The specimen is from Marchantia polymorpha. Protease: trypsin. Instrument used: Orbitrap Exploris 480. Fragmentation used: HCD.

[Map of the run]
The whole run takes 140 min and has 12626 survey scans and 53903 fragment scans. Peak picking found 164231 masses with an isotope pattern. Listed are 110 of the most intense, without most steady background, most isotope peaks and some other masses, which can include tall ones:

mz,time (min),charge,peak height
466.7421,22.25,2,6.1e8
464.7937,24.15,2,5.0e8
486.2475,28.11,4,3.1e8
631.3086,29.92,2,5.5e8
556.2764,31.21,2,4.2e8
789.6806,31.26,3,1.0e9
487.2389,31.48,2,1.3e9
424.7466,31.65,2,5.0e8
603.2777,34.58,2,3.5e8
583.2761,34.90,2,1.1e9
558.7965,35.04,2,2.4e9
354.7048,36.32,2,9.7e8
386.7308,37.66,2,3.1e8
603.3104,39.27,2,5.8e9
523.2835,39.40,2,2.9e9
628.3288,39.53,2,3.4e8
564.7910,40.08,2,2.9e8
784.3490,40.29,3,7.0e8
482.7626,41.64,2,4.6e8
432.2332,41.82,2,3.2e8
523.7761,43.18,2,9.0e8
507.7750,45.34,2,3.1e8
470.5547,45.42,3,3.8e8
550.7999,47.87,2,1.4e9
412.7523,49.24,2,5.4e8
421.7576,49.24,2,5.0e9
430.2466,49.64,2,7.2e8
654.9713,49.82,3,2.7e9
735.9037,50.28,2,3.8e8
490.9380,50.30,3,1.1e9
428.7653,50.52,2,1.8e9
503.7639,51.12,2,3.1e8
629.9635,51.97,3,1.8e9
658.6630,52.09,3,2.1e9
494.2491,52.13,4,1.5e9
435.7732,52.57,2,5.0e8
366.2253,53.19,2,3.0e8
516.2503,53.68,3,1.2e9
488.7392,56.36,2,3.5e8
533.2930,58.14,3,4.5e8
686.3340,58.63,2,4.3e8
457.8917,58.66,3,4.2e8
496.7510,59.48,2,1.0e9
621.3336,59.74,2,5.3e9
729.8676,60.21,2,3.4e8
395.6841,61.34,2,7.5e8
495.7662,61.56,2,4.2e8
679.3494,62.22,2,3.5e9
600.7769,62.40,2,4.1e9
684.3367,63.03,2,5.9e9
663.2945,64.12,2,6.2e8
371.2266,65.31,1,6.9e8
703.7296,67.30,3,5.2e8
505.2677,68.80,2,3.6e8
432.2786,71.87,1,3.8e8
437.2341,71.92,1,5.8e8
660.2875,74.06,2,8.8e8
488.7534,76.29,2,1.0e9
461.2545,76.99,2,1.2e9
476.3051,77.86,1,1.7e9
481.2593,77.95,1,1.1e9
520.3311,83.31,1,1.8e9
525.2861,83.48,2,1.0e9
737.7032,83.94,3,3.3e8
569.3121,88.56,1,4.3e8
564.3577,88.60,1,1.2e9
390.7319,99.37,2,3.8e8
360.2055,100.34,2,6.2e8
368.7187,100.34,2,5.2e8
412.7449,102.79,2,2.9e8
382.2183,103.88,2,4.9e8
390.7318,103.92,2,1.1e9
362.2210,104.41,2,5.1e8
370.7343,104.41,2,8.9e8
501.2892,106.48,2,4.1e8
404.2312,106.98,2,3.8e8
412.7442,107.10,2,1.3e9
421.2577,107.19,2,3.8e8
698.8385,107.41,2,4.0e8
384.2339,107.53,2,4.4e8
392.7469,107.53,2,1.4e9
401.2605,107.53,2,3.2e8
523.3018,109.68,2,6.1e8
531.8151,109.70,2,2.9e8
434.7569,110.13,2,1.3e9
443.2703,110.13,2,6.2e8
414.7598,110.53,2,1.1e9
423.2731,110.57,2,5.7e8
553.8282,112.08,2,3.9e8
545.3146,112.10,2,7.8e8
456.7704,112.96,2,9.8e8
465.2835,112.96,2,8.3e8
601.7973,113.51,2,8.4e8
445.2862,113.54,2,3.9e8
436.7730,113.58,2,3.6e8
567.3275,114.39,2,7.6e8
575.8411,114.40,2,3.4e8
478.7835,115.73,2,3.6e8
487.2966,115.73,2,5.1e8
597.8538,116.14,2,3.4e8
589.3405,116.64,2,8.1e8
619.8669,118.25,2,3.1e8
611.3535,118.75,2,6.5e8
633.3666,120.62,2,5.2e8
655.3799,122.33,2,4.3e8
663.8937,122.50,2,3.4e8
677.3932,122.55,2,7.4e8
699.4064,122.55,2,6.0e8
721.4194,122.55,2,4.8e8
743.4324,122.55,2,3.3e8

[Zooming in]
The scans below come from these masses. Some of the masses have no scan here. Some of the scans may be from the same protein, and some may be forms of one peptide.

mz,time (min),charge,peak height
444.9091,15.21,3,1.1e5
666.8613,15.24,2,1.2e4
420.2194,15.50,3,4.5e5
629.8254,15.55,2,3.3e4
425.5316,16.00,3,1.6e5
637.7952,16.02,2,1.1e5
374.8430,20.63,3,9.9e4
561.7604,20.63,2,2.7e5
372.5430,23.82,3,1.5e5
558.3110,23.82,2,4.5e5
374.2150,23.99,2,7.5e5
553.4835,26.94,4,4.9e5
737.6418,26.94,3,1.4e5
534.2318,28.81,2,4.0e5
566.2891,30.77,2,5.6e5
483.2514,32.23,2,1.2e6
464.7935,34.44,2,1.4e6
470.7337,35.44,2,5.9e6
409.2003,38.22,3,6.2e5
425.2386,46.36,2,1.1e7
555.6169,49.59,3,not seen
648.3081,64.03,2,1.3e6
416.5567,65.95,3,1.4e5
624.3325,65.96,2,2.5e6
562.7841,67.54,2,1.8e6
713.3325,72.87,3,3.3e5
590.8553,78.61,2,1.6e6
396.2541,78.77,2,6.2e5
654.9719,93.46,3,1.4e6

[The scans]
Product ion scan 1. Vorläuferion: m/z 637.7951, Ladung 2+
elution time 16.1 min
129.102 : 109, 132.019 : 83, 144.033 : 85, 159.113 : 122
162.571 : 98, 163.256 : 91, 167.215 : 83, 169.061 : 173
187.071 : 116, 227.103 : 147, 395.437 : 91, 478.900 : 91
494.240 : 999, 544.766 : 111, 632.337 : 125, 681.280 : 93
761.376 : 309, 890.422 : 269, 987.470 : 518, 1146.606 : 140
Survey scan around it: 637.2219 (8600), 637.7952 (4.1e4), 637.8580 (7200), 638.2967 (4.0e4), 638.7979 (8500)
Interpretation: EGTPEEEEARK [0.99]
From: Mitochondrial proton/calcium exchanger protein (AXG93_669s1370, A0A176WA78)
Explained peaks:
129.102 y1-H2O
169.061 b2-H2O
187.071 b2
227.103 PE internal
494.240 y8 2+
544.766 y9 2+
632.337 y5
761.376 y6
890.422 y7
987.470 y8

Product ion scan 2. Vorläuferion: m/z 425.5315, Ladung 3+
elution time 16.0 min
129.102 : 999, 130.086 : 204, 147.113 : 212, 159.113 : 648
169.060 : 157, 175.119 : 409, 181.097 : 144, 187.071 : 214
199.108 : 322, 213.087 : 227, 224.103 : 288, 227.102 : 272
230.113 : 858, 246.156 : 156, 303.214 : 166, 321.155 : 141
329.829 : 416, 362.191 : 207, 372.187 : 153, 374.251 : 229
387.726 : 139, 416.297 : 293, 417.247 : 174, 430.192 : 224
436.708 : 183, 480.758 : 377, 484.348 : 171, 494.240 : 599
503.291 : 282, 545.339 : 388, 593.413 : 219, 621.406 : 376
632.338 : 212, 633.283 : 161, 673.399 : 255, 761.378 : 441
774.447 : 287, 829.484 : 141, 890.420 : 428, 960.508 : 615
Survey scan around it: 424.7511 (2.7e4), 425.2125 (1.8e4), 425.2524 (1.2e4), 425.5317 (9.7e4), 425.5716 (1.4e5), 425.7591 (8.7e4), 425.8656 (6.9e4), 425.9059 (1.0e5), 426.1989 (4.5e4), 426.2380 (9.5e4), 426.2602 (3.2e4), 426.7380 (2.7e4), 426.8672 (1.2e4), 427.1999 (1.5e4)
The same neutral mass as scan 1, at another charge and at about the same time. Recurring here: scan 1's b2, y5, y6, y7 and y8 2+.
Interpretation: EGTPEEEEARK [0.99]
From: Mitochondrial proton/calcium exchanger protein (AXG93_669s1370, A0A176WA78)
Explained peaks:
129.102 y1-H2O
130.086 y1-NH3
147.113 y1
169.060 b2-H2O
187.071 b2
303.214 y2
329.829 y8 3+
372.187 y6-H2O 2+
374.251 y3
436.708 y7-H2O 2+
494.240 y8 2+
503.291 y4
632.338 y5
761.378 y6
890.420 y7

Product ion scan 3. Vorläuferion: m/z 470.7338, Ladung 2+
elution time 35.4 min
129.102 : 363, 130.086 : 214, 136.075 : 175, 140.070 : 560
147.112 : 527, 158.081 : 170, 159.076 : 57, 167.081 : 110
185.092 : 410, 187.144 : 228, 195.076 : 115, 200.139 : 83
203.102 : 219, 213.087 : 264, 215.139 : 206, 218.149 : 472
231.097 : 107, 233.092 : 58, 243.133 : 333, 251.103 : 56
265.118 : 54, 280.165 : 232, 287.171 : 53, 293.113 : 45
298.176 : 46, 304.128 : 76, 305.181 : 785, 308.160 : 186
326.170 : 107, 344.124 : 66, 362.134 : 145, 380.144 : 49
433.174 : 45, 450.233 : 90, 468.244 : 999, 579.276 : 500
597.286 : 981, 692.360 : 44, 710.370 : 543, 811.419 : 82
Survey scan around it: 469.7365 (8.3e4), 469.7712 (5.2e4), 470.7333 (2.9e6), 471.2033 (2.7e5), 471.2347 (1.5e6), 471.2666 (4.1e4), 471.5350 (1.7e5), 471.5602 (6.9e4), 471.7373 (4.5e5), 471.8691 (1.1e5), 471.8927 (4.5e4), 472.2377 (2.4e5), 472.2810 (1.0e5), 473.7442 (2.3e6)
Interpretation: ETLEYSAK [0.99]
From: ABC transporter domain-containing protein (Mp_4g05490, A0AAF6B6N5)
Explained peaks:
129.102 y1-H2O
130.086 y1-NH3
136.075 Y immonium
147.112 y1
159.076 SA internal
187.144 TL-CO internal
200.139 y2-H2O
203.102 a2
213.087 b2-H2O
215.139 TL internal
218.149 y2
231.097 b2
233.092 YS-H2O internal
243.133 LE internal
251.103 YS internal
265.118 EY-CO internal
287.171 y3-H2O
293.113 EY internal
305.181 y3
326.170 b3-H2O
362.134 EYS-H2O internal
380.144 EYS internal
450.233 y4-H2O
468.244 y4
579.276 y5-H2O
597.286 y5
692.360 y6-H2O
710.370 y6
811.419 y7

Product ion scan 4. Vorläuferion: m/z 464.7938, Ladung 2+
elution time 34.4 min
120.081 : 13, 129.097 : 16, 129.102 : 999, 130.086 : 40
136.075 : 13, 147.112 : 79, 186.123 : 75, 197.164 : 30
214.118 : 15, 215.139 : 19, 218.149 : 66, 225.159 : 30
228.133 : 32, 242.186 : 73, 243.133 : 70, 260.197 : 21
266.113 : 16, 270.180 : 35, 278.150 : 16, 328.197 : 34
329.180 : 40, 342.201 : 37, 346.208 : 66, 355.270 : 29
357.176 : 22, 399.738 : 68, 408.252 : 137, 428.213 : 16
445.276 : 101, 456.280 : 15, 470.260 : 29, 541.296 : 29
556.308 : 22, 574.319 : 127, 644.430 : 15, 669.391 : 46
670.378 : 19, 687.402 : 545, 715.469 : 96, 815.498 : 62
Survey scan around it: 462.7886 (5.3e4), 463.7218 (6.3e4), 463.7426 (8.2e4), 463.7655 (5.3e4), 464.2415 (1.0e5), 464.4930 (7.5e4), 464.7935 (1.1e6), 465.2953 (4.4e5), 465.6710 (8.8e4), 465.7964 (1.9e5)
Interpretation: LKLEVQAK [0.99]
From: glycine--tRNA ligase (AXG93_2852s1130, A0A176WKK4)
Explained peaks:
129.102 y1-H2O
130.086 y1-NH3
147.112 y1
215.139 LE-CO internal
218.149 y2
225.159 b2-NH3
228.133 VQ internal
242.186 b2
243.133 LE internal
328.197 y3-H2O
329.180 y3-NH3
342.201 LEV internal
346.208 y3
355.270 b3
357.176 EVQ internal
399.738 y7-NH3 2+
408.252 y7 2+
428.213 EVQA internal
445.276 y4
456.280 parent-NH3 2+
470.260 LEVQ internal
556.308 y5-H2O
574.319 y5
669.391 y6-H2O
670.378 y6-NH3
687.402 y6
815.498 y7

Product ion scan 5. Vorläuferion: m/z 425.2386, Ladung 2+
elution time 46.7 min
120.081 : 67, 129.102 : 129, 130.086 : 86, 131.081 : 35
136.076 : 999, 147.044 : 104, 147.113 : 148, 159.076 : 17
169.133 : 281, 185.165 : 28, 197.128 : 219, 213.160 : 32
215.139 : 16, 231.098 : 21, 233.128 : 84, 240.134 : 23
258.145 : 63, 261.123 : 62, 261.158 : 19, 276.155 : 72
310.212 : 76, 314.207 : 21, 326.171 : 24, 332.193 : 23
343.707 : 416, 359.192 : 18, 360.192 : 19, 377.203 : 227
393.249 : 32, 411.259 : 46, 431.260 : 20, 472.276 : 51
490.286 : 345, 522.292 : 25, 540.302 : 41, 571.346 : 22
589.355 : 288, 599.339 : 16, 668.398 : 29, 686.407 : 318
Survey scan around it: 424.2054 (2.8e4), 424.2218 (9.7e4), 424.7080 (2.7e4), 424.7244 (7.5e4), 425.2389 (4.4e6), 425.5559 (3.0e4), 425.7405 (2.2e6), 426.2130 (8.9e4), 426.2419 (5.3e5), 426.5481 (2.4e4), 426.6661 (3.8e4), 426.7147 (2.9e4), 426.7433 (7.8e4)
Interpretation: YPVLTEK [0.99]
From: Large ribosomal subunit protein uL23c (rpl23, P06390)
Explained peaks:
129.102 y1-H2O
130.086 y1-NH3
136.076 Y immonium
147.113 y1
169.133 PV-CO internal
185.165 VL-CO internal
197.128 PV internal
213.160 VL internal
215.139 LT internal
231.098 TE internal
233.128 a2
258.145 y2-H2O
261.123 b2
276.155 y2
310.212 PVL internal
314.207 VLT internal
332.193 a3
343.707 y6 2+
359.192 y3-H2O
360.192 b3
377.203 y3
411.259 PVLT internal
472.276 y4-H2O
490.286 y4
540.302 PVLTE internal
571.346 y5-H2O
589.355 y5
668.398 y6-H2O
686.407 y6

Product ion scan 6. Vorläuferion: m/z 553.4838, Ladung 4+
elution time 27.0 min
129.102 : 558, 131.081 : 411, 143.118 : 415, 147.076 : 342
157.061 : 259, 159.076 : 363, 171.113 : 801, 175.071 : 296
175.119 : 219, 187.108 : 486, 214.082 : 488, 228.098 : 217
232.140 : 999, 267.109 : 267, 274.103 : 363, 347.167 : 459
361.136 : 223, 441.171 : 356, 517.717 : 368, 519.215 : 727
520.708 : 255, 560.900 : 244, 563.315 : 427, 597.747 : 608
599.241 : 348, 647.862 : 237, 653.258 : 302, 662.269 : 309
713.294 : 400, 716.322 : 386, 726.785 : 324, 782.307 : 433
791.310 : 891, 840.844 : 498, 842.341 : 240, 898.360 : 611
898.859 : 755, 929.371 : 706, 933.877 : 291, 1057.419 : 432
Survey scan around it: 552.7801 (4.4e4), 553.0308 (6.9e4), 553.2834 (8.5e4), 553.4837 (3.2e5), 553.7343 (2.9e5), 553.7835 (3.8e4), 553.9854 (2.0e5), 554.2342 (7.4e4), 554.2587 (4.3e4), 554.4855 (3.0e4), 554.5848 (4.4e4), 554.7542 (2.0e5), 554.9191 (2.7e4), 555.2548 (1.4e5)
Interpretation: LGSSADVEEEHQSEGHGDDGR [0.99]
From: Mitochondrial proton/calcium exchanger protein (AXG93_669s1370, A0A176WA78)
Explained peaks:
131.081 SA-CO internal
143.118 a2
147.076 SS-CO internal
157.061 SS-H2O internal
159.076 SA internal
171.113 b2
175.071 SS internal
175.119 y1
232.140 y2
267.109 EH internal
274.103 SAD internal
347.167 y3
361.136 SSAD internal
519.215 y5
520.708 y10-NH3 2+
560.900 y15 3+
597.747 y11 2+
599.241 y16 3+
653.258 y12-H2O 2+
662.269 y12 2+
713.294 y7
726.785 y13 2+
782.307 y14-H2O 2+
791.310 y14 2+
840.844 y15 2+
842.341 y8
898.360 y16 2+
898.859 y16 2+ iso1
929.371 y9
933.877 y17 2+
1057.419 y10

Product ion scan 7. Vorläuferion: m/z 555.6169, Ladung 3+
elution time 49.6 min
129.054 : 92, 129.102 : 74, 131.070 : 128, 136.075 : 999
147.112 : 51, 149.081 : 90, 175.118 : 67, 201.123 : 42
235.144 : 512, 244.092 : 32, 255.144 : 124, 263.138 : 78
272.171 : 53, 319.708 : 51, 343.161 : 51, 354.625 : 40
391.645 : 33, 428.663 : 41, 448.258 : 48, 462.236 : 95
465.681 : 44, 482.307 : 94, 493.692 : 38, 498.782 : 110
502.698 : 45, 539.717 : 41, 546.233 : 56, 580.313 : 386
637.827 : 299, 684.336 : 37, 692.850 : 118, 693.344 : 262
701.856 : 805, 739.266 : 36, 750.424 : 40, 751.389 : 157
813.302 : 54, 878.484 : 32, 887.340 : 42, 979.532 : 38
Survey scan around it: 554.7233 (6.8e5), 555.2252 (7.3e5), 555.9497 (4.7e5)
Interpretation: YVQDYTQERPIPR [0.99]
From: Protein CASP (AXG93_2278s1520, A0A176WI88)
Explained peaks:
136.075 Y immonium
175.118 y1
235.144 a2
244.092 QD internal
255.144 y2-NH3
263.138 b2
272.171 y2
319.708 y5 2+
343.161 VQD internal
448.258 y7 2+
482.307 y4
498.782 y8 2+
580.313 y9 2+
637.827 y10 2+
692.850 y11-H2O 2+
693.344 y11-NH3 2+
701.856 y11 2+
750.424 y6-NH3
751.389 y12 2+
878.484 y7-NH3
979.532 y8-NH3

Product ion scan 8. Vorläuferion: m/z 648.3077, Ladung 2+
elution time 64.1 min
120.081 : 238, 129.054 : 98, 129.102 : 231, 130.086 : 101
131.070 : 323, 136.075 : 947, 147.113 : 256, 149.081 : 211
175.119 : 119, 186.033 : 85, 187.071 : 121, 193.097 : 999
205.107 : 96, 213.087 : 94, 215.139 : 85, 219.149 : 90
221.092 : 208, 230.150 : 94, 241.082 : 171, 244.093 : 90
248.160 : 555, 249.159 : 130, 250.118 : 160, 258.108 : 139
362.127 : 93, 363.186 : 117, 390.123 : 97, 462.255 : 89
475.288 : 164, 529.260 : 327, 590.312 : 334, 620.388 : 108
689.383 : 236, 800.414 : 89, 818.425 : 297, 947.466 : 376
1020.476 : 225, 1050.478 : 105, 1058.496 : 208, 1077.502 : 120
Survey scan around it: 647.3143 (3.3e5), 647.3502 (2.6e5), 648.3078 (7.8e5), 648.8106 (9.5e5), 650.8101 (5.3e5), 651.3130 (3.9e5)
Interpretation: GYQEEVDNLTK [0.99]
From: Protein CASP (AXG93_2278s1520, A0A176WI88)
Explained peaks:
129.102 y1-H2O
130.086 y1-NH3
136.075 Y immonium
147.113 y1
193.097 a2
215.139 LT internal
221.092 b2
230.150 y2-H2O
248.160 y2
258.108 QE internal
475.288 y4
529.260 y9-H2O 2+
590.312 y5
689.383 y6
800.414 y7-H2O
818.425 y7
947.466 y8
1058.496 y9-NH3

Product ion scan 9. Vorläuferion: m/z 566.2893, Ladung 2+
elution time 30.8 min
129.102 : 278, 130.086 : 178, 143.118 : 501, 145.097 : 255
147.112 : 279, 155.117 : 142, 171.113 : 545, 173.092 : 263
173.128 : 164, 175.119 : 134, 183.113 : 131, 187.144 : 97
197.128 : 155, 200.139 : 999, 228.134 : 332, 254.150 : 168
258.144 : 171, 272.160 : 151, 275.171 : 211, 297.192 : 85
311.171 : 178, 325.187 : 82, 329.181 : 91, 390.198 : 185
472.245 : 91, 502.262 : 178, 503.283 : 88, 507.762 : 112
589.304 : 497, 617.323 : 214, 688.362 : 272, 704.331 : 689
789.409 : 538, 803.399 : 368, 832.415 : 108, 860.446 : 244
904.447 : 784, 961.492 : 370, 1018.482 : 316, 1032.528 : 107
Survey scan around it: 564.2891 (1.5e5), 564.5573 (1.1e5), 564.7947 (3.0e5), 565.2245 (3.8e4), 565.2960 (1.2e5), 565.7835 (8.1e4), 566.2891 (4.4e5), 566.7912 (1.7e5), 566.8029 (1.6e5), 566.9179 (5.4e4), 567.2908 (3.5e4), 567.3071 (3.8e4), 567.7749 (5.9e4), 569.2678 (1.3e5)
Interpretation: IGENQENSLK [0.90]
From: Protein CASP (AXG93_2278s1520, A0A176WI88)
Explained peaks:
129.102 y1-H2O
130.086 y1-NH3
143.118 a2
147.112 y1
171.113 b2
272.160 a3
832.415 y7
1018.482 y9
Probably co-isolated: VATATANLDQK (2+, m/z 566.31): y2 275.171, y3 390.198, y4 503.283, y5 617.323, y6 688.362, y7 789.409, y8 860.446, y9 961.492, y10 1032.528

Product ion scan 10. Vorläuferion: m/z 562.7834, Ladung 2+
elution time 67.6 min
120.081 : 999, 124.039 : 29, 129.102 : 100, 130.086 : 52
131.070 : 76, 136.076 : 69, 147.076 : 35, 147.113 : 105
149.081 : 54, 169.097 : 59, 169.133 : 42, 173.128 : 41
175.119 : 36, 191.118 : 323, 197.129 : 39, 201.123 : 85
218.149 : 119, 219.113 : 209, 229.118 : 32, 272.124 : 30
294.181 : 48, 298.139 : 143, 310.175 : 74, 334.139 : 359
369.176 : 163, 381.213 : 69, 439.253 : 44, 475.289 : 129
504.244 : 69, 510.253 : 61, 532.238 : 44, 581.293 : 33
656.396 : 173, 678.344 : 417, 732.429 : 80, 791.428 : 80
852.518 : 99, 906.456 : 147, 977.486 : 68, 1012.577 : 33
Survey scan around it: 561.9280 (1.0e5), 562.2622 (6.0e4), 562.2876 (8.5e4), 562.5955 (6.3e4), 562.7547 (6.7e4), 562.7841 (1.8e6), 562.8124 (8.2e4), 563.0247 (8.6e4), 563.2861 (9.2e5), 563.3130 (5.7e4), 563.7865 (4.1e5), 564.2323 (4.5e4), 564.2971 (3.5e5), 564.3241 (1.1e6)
Interpretation: FADLQIC(+45.99)LR [0.75]; else anything else [0.25]
From: Uncharacterized protein (Mp_1g23250, A0AAF6ATE3), if the peptide is right
Explained peaks:
120.081 F immonium
175.119 y1
191.118 a2
201.123 DL-CO internal
219.113 b2
229.118 DL internal
334.139 b3
678.344 y5
791.428 y6
906.456 y7
977.486 y8

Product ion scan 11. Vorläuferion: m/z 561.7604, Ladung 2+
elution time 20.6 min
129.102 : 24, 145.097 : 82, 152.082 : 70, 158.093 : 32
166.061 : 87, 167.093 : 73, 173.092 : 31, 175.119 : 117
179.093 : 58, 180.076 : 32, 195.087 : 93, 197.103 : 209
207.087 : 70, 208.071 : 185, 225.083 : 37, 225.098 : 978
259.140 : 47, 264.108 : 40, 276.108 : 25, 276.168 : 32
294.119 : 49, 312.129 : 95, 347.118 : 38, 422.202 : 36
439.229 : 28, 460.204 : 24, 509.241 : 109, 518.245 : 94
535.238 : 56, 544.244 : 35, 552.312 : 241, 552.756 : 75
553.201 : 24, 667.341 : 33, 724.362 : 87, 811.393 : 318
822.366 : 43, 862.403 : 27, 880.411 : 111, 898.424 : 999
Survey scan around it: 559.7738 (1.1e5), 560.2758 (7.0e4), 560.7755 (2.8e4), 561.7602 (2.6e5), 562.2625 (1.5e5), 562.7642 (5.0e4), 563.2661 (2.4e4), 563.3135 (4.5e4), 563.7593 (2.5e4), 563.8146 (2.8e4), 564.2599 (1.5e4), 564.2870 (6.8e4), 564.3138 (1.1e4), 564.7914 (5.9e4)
Interpretation: SHSSGDIYTR [0.99]
From: Arf-GAP domain-containing protein (AXG93_411s1150, A0A176VFM5)
Explained peaks:
158.093 y1-NH3
175.119 y1
197.103 a2
207.087 b2-H2O
225.098 b2
259.140 y2-NH3
276.168 y2
294.119 b3-H2O
312.129 b3
347.118 SSGD internal
422.202 y3-NH3
439.229 y3
509.241 y9-H2O 2+
518.245 y9 2+
552.312 y4
552.756 parent-H2O 2+
553.201 b6-H2O
667.341 y5
724.362 y6
811.393 y7
880.411 y8-H2O
898.424 y8

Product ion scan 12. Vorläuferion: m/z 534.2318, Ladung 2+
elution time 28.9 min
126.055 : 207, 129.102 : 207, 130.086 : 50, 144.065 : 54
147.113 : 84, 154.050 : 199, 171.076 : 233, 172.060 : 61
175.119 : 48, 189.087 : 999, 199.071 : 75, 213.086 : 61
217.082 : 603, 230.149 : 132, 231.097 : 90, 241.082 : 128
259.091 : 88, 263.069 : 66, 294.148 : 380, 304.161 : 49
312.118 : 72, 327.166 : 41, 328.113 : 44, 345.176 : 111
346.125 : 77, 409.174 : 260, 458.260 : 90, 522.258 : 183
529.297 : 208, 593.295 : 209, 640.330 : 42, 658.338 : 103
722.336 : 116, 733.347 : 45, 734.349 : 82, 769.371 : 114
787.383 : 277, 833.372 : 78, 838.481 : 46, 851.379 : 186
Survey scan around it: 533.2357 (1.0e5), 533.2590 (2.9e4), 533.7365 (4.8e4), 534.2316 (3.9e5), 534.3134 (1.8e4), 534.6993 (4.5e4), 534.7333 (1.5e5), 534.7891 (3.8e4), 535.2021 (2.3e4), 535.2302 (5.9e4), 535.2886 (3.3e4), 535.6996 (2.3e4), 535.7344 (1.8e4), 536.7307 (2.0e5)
Interpretation: SEEEALDM(+15.99)K [0.99]
From: glycine--tRNA ligase (AXG93_2852s1130, A0A176WKK4)
Explained peaks:
129.102 y1-H2O
130.086 y1-NH3
147.113 y1
189.087 a2
199.071 b2-H2O
217.082 b2
230.149 y2-CH4SO
231.097 EE-CO internal
241.082 EE-H2O internal
259.091 EE internal
263.069 DM(+15.99) internal
294.148 y2
328.113 b3-H2O
345.176 y3-CH4SO
346.125 b3
409.174 y3
458.260 y4-CH4SO
522.258 y4
529.297 y5-CH4SO
593.295 y5
658.338 y6-CH4SO
722.336 y6
787.383 y7-CH4SO
833.372 y7-H2O
851.379 y7

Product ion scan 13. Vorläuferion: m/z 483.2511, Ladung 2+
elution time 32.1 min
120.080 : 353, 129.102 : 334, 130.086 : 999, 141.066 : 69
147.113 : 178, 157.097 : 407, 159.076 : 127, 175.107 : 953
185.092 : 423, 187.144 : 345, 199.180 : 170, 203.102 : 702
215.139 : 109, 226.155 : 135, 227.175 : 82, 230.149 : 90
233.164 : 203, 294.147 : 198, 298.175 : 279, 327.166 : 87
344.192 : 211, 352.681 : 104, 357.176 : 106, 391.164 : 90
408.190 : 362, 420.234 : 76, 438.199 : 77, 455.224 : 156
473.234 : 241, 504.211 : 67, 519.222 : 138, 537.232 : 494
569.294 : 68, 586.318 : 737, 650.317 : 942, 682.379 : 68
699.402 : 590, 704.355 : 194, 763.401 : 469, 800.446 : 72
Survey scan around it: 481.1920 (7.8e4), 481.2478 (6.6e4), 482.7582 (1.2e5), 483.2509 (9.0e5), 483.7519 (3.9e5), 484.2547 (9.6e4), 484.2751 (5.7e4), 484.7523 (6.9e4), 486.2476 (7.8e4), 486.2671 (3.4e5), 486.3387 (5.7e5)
Interpretation: TTILENM(+15.99)K [0.99]
From: ABC transporter domain-containing protein (Mp_4g05490, A0AAF6B6N5)
Explained peaks:
129.102 y1-H2O
130.086 y1-NH3
147.113 y1
175.107 a2
185.092 b2-H2O
187.144 TI-CO internal
199.180 IL-CO internal
203.102 b2
215.139 TI internal
227.175 IL internal
230.149 y2-CH4SO
294.147 y2
298.175 b3-H2O
344.192 y3-CH4SO
357.176 LEN internal
391.164 y3-NH3
408.190 y3
473.234 y4-CH4SO
504.211 LENM(+15.99) internal
519.222 y4-H2O
537.232 y4
586.318 y5-CH4SO
650.317 y5
699.402 y6-CH4SO
763.401 y6
800.446 y7-CH4SO

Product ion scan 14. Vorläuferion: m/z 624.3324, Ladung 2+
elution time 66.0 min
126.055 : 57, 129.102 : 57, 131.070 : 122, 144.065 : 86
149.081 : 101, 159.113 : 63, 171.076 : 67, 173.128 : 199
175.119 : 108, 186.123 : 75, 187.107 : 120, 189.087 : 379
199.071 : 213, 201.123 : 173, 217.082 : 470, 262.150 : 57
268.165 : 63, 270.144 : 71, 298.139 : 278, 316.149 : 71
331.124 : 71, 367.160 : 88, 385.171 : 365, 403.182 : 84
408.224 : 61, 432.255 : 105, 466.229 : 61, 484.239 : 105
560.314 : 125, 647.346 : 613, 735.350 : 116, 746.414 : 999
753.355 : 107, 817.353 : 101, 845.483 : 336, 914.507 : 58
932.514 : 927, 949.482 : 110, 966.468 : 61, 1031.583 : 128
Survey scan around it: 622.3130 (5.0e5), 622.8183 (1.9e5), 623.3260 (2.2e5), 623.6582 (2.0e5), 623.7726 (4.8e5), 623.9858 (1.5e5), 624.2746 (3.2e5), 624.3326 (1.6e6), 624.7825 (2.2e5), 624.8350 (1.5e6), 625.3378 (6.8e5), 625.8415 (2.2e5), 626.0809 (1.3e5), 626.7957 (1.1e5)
Interpretation: DTVSVVSQGLSR [0.99]
From: Arf-GAP domain-containing protein (AXG93_411s1150, A0A176VFM5)
Explained peaks:
159.113 VS-CO internal
173.128 TV-CO internal
175.119 y1
187.107 VS internal
189.087 a2
199.071 b2-H2O
201.123 TV internal
217.082 b2
262.150 y2
298.139 b3-H2O
316.149 b3
385.171 b4-H2O
403.182 b4
432.255 y4
484.239 b5-H2O
560.314 y5
647.346 y6
746.414 y7
845.483 y8
914.507 y9-H2O
932.514 y9
1031.583 y10

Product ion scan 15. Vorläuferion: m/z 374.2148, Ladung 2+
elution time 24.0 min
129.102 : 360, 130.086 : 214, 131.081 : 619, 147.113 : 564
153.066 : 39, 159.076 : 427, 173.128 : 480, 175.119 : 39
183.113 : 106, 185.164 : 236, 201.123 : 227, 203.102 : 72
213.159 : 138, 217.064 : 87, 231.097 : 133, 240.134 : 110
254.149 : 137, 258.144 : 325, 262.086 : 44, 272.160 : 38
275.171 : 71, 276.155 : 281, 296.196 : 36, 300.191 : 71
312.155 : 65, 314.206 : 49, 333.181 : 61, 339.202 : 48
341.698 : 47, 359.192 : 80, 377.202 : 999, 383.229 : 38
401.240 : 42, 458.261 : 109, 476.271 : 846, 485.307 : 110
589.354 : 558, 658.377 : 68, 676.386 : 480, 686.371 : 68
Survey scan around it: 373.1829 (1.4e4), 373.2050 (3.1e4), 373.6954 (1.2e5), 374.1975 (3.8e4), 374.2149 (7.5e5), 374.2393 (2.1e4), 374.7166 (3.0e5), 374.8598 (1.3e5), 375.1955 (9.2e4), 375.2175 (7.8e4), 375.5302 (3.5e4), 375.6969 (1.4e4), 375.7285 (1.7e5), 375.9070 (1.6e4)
Interpretation: ASLVTEK [0.98]
From: ABC transporter domain-containing protein (Mp_4g05490, A0AAF6B6N5)
Explained peaks:
129.102 y1-H2O
130.086 y1-NH3
131.081 a2
147.113 y1
159.076 b2
173.128 SL-CO internal
183.113 SL-H2O internal
185.164 LV-CO internal
201.123 SL internal
203.102 TE-CO internal
213.159 LV internal
231.097 TE internal
254.149 b3-H2O
258.144 y2-H2O
272.160 b3
276.155 y2
296.196 LVT-H2O internal
300.191 SLV internal
314.206 LVT internal
359.192 y3-H2O
377.202 y3
401.240 SLVT internal
458.261 y4-H2O
476.271 y4
589.354 y5
658.377 y6-H2O
676.386 y6

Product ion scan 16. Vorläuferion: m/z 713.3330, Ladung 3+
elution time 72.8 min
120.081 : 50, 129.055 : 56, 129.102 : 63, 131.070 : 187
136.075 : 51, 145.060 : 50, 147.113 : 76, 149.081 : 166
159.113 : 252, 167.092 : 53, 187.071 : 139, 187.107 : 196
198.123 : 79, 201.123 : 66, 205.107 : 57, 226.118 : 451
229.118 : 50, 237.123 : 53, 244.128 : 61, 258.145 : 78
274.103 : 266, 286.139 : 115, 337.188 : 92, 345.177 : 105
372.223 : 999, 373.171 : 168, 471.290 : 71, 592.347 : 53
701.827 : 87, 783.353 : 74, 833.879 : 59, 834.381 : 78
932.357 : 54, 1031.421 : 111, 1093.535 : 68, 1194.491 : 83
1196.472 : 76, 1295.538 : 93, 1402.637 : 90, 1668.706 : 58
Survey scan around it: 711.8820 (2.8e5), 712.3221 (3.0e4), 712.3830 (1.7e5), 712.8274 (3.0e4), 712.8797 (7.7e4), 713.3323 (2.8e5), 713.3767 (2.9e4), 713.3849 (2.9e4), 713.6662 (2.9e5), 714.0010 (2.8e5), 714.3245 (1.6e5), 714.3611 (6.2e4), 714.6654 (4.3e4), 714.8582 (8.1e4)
Interpretation: VSGEVTYN(+0.98)GHTMNEFVPQK [0.95]
From: ABC transporter domain-containing protein (Mp_4g05490, A0AAF6B6N5)
Explained peaks:
120.081 F immonium
129.102 y1-H2O
136.075 Y immonium
145.060 SG internal
147.113 y1
159.113 a2
187.071 GE internal
187.107 b2
201.123 VT internal
226.118 b3-H2O
229.118 EV internal
244.128 b3
258.145 y2-NH3
274.103 SGE internal
286.139 GEV internal
345.177 a4
372.223 y3
373.171 b4
471.290 y4
701.827 y12 2+
783.353 y13 2+
833.879 y14 2+
834.381 y14 2+ iso1
1093.535 y9
1402.637 y12

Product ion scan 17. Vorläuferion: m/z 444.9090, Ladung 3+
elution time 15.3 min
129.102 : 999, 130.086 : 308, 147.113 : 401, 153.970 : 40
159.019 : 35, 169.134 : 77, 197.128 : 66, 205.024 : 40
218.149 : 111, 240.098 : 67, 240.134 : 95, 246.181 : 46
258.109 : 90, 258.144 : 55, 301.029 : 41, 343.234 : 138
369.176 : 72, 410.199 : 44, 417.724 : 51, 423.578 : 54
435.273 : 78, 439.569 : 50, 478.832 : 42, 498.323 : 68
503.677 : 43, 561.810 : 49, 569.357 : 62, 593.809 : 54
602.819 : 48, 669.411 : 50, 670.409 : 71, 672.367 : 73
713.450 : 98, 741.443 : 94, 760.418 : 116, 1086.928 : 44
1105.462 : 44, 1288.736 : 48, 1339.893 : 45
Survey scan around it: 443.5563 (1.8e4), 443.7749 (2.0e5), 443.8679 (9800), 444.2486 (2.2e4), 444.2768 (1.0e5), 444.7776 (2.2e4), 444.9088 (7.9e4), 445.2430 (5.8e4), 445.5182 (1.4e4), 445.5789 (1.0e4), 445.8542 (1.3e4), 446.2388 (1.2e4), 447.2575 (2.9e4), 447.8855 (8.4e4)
Interpretation: KEQLSM(+15.99)EKPVK [0.99]
From: glycine--tRNA ligase (AXG93_2852s1130, A0A176WKK4)
Explained peaks:
129.102 y1-H2O
130.086 y1-NH3
147.113 y1
240.134 b2-H2O
246.181 y2
258.144 b2
343.234 y3
369.176 b3-NH3
417.724 y7 2+
423.578 parent-CH4SO 3+
593.809 b10 2+
602.819 y10 2+

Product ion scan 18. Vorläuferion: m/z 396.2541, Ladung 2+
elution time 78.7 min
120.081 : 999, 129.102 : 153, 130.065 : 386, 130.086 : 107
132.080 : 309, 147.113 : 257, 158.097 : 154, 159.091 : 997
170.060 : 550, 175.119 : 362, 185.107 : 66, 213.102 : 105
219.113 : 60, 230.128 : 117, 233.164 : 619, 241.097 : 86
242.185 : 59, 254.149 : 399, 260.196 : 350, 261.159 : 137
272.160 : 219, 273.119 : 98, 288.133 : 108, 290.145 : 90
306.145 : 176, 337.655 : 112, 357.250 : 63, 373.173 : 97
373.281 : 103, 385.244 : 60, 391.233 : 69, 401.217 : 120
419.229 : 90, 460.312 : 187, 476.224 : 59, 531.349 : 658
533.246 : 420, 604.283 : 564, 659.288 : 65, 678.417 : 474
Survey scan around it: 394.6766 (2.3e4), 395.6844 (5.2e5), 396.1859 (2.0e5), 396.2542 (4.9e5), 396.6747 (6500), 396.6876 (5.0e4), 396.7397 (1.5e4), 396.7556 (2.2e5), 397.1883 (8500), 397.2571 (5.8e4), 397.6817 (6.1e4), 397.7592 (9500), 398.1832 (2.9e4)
Interpretation: LFASLLK [0.99]
From: Protein CASP (AXG93_2278s1520, A0A176WI88)
Explained peaks:
120.081 F immonium
129.102 y1-H2O
130.086 y1-NH3
147.113 y1
219.113 FA internal
233.164 a2
242.185 y2-H2O
254.149 ASL-H2O internal
260.196 y2
261.159 b2
272.160 ASL internal
288.133 FAS-H2O internal
306.145 FAS internal
373.281 y3
385.244 ASLL internal
391.233 a4
401.217 b4-H2O
419.229 b4
460.312 y4
531.349 y5
678.417 y6

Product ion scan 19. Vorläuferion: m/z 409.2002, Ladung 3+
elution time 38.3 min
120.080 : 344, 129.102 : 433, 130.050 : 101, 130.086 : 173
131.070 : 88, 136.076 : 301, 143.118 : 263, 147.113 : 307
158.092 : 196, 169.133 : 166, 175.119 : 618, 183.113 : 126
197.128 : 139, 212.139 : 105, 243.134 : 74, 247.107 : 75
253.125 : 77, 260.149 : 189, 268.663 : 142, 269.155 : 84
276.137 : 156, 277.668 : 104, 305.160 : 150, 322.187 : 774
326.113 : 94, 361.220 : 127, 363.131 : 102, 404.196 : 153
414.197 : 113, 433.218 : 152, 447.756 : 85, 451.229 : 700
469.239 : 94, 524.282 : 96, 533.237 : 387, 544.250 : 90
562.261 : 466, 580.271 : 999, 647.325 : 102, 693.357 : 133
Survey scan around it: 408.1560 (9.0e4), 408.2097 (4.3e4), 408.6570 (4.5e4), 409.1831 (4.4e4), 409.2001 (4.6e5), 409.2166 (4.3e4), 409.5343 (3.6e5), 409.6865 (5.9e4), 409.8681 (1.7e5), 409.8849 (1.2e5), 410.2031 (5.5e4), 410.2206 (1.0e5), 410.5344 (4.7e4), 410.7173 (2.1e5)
Interpretation: M(+15.99)KQELEEFR [0.99]
From: Protein CASP (AXG93_2278s1520, A0A176WI88)
Explained peaks:
120.080 F immonium
158.092 y1-NH3
175.119 y1
212.139 b2-CH4SO
243.134 EL internal
276.137 b2
305.160 y2-NH3
322.187 y2
404.196 b3
433.218 y3-H2O
451.229 y3
469.239 b4-CH4SO
533.237 b4
562.261 y4-H2O
580.271 y4
693.357 y5

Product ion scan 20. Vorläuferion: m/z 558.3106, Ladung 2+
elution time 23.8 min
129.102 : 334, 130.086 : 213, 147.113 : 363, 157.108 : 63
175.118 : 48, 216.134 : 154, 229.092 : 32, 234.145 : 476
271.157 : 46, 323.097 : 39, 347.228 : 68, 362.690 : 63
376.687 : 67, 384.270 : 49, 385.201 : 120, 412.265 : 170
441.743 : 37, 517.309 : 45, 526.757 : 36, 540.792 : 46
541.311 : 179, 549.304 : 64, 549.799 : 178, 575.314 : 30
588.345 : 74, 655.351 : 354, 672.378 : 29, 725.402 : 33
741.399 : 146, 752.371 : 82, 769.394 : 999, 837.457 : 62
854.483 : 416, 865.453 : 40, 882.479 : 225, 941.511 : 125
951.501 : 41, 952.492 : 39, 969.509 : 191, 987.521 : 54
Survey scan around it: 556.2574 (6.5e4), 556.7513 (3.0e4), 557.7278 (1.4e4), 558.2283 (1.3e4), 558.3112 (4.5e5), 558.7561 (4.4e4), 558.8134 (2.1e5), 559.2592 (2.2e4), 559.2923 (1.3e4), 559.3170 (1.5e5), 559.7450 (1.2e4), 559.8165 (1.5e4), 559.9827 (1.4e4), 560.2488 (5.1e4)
Interpretation: RVGVENNLSK [0.99]
From: Glycylpeptide N-tetradecanoyltransferase (AXG93_1774s1220, A0A176W3D7)
Explained peaks:
129.102 y1-H2O
130.086 y1-NH3
147.113 y1
216.134 y2-H2O
229.092 NN internal
234.145 y2
271.157 b5 2+
347.228 y3
376.687 b7-NH3 2+
384.270 a4
385.201 b7 2+
412.265 b4
441.743 b8 2+
541.311 b5
549.304 parent-H2O 2+
549.799 parent-NH3 2+
575.314 y5
655.351 b6
741.399 a7
752.371 b7-NH3
769.394 b7
854.483 a8
865.453 b8-NH3
882.479 b8
941.511 y9-H2O
951.501 b9-H2O
969.509 b9

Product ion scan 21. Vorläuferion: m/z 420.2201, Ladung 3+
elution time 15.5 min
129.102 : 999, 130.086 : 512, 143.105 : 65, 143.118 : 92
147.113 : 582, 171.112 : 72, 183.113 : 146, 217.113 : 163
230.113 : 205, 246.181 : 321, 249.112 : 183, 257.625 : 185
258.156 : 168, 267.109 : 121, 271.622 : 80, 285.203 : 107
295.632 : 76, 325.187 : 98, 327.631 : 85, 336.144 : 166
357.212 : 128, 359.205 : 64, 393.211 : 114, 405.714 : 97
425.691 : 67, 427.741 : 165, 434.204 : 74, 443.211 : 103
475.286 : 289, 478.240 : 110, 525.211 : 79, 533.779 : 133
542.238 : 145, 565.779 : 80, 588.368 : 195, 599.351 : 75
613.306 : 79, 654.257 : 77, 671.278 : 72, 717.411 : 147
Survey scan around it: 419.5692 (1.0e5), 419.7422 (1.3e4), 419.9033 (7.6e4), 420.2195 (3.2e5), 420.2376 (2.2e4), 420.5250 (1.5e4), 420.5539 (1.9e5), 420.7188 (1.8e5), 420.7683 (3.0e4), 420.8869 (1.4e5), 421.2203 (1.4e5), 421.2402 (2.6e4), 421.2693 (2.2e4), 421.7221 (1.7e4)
Interpretation: KM(+15.99)EHELTQVK [0.99]
From: Protein CASP (AXG93_2278s1520, A0A176WI88)
Explained peaks:
129.102 y1-H2O
130.086 y1-NH3
147.113 y1
230.113 TQ internal
246.181 y2
267.109 EH internal
271.622 b4 2+
327.631 b5-NH3 2+
336.144 b5 2+
357.212 y3-NH3
359.205 y6 2+
427.741 y7 2+
434.204 b7-H2O 2+
443.211 b7 2+
475.286 y4
478.240 b4-CH4SO
525.211 b4-NH3
533.779 y9-CH4SO 2+
542.238 b4
565.779 y9 2+
588.368 y5
654.257 b5-NH3
671.278 b5
717.411 y6

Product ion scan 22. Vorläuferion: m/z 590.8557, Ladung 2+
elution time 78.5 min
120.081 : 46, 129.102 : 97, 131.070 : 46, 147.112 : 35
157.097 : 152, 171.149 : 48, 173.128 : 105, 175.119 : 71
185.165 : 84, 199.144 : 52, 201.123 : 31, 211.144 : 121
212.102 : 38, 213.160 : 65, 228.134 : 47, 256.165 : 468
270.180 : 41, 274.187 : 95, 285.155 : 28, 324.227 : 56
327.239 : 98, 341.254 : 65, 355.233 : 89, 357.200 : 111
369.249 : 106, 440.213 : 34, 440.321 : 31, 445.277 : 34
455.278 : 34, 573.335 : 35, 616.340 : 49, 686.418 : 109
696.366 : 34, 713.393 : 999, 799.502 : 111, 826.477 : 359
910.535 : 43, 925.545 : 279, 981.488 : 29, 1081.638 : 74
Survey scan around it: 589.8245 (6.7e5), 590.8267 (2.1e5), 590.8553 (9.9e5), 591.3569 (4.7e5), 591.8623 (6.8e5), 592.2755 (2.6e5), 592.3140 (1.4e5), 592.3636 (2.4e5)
Interpretation: VGVVLPNVEVR [0.99]
From: ABC transporter domain-containing protein (Mp_4g05490, A0AAF6B6N5)
Explained peaks:
129.102 a2
157.097 b2
171.149 VV-CO internal
175.119 y1
185.165 VL-CO internal
199.144 VV internal
211.144 LP internal
212.102 PN internal
213.160 VL internal
256.165 b3
274.187 y2
327.239 a4
355.233 b4
357.200 y6 2+
369.249 GVVL internal
440.213 PNVE internal
616.340 y5
696.366 y6-NH3
713.393 y6
826.477 y7
925.545 y8
1081.638 y10

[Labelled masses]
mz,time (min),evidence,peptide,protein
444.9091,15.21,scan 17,KEQLSM(+15.99)EKPVK,glycine--tRNA ligase (A0A176WKK4)
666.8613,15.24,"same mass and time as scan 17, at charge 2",KEQLSM(+15.99)EKPVK,glycine--tRNA ligase (A0A176WKK4)
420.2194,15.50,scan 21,KM(+15.99)EHELTQVK,Protein CASP (A0A176WI88)
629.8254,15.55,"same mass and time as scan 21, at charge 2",KM(+15.99)EHELTQVK,Protein CASP (A0A176WI88)
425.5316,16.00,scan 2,EGTPEEEEARK,Mitochondrial proton/calcium exchanger protein (A0A176WA78)
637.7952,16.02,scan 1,EGTPEEEEARK,Mitochondrial proton/calcium exchanger protein (A0A176WA78)
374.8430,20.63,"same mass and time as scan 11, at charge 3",SHSSGDIYTR,Arf-GAP domain-containing protein (A0A176VFM5)
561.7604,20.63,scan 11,SHSSGDIYTR,Arf-GAP domain-containing protein (A0A176VFM5)
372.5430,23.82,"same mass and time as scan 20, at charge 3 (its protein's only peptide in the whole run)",RVGVENNLSK,Glycylpeptide N-tetradecanoyltransferase (A0A176W3D7) (rests on one peptide)
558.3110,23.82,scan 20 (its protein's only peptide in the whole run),RVGVENNLSK,Glycylpeptide N-tetradecanoyltransferase (A0A176W3D7) (rests on one peptide)
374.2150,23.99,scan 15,ASLVTEK,ABC transporter domain-containing protein (A0AAF6B6N5)
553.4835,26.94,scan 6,LGSSADVEEEHQSEGHGDDGR,Mitochondrial proton/calcium exchanger protein (A0A176WA78)
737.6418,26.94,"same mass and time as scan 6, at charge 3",LGSSADVEEEHQSEGHGDDGR,Mitochondrial proton/calcium exchanger protein (A0A176WA78)
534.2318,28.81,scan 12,SEEEALDM(+15.99)K,glycine--tRNA ligase (A0A176WKK4)
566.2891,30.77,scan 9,IGENQENSLK,Protein CASP (A0A176WI88)
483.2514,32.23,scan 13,TTILENM(+15.99)K,ABC transporter domain-containing protein (A0AAF6B6N5)
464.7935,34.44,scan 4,LKLEVQAK,glycine--tRNA ligase (A0A176WKK4)
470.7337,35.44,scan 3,ETLEYSAK,ABC transporter domain-containing protein (A0AAF6B6N5)
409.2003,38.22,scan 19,M(+15.99)KQELEEFR,Protein CASP (A0A176WI88)
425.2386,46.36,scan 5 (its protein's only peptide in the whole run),YPVLTEK,rpl23 (rests on one peptide)
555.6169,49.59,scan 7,YVQDYTQERPIPR,Protein CASP (A0A176WI88)
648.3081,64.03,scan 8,GYQEEVDNLTK,Protein CASP (A0A176WI88)
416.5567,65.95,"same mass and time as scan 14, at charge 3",DTVSVVSQGLSR,Arf-GAP domain-containing protein (A0A176VFM5)
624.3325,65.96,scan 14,DTVSVVSQGLSR,Arf-GAP domain-containing protein (A0A176VFM5)
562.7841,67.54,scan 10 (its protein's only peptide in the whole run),FADLQIC(+45.99)LR (uncertain),"Uncharacterized protein (A0AAF6ATE3), if the peptide is right (rests on one peptide)"
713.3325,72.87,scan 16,VSGEVTYN(+0.98)GHTMNEFVPQK,ABC transporter domain-containing protein (A0AAF6B6N5)
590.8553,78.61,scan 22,VGVVLPNVEVR,ABC transporter domain-containing protein (A0AAF6B6N5)
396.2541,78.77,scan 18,LFASLLK,Protein CASP (A0A176WI88)
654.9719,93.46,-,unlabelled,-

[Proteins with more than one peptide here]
- Scans 1, 2 and 6: 2 peptides of Mitochondrial proton/calcium exchanger protein (AXG93_669s1370, A0A176WA78). These scans cover residues 744-754 and 860-880 of its 889 residues.
- Scans 3, 13, 15, 16 and 22: 5 peptides of ABC transporter domain-containing protein (Mp_4g05490, A0AAF6B6N5). These scans cover residues 90-97, 149-159, 247-265, 284-291 and 530-536 of its 1525 residues.
- Scans 4, 12 and 17: 3 peptides of glycine--tRNA ligase (AXG93_2852s1130, A0A176WKK4). These scans cover residues 52-59, 340-350 and 484-492 of its 696 residues.
- Scans 7, 8, 9, 18, 19 and 21: 6 peptides of Protein CASP (AXG93_2278s1520, A0A176WI88). These scans cover residues 58-67, 90-107, 153-161, 425-434 and 571-583 of its 706 residues.
- Scans 11 and 14: 2 peptides of Arf-GAP domain-containing protein (AXG93_411s1150, A0A176VFM5). These scans cover residues 205-214 and 276-287 of its 522 residues.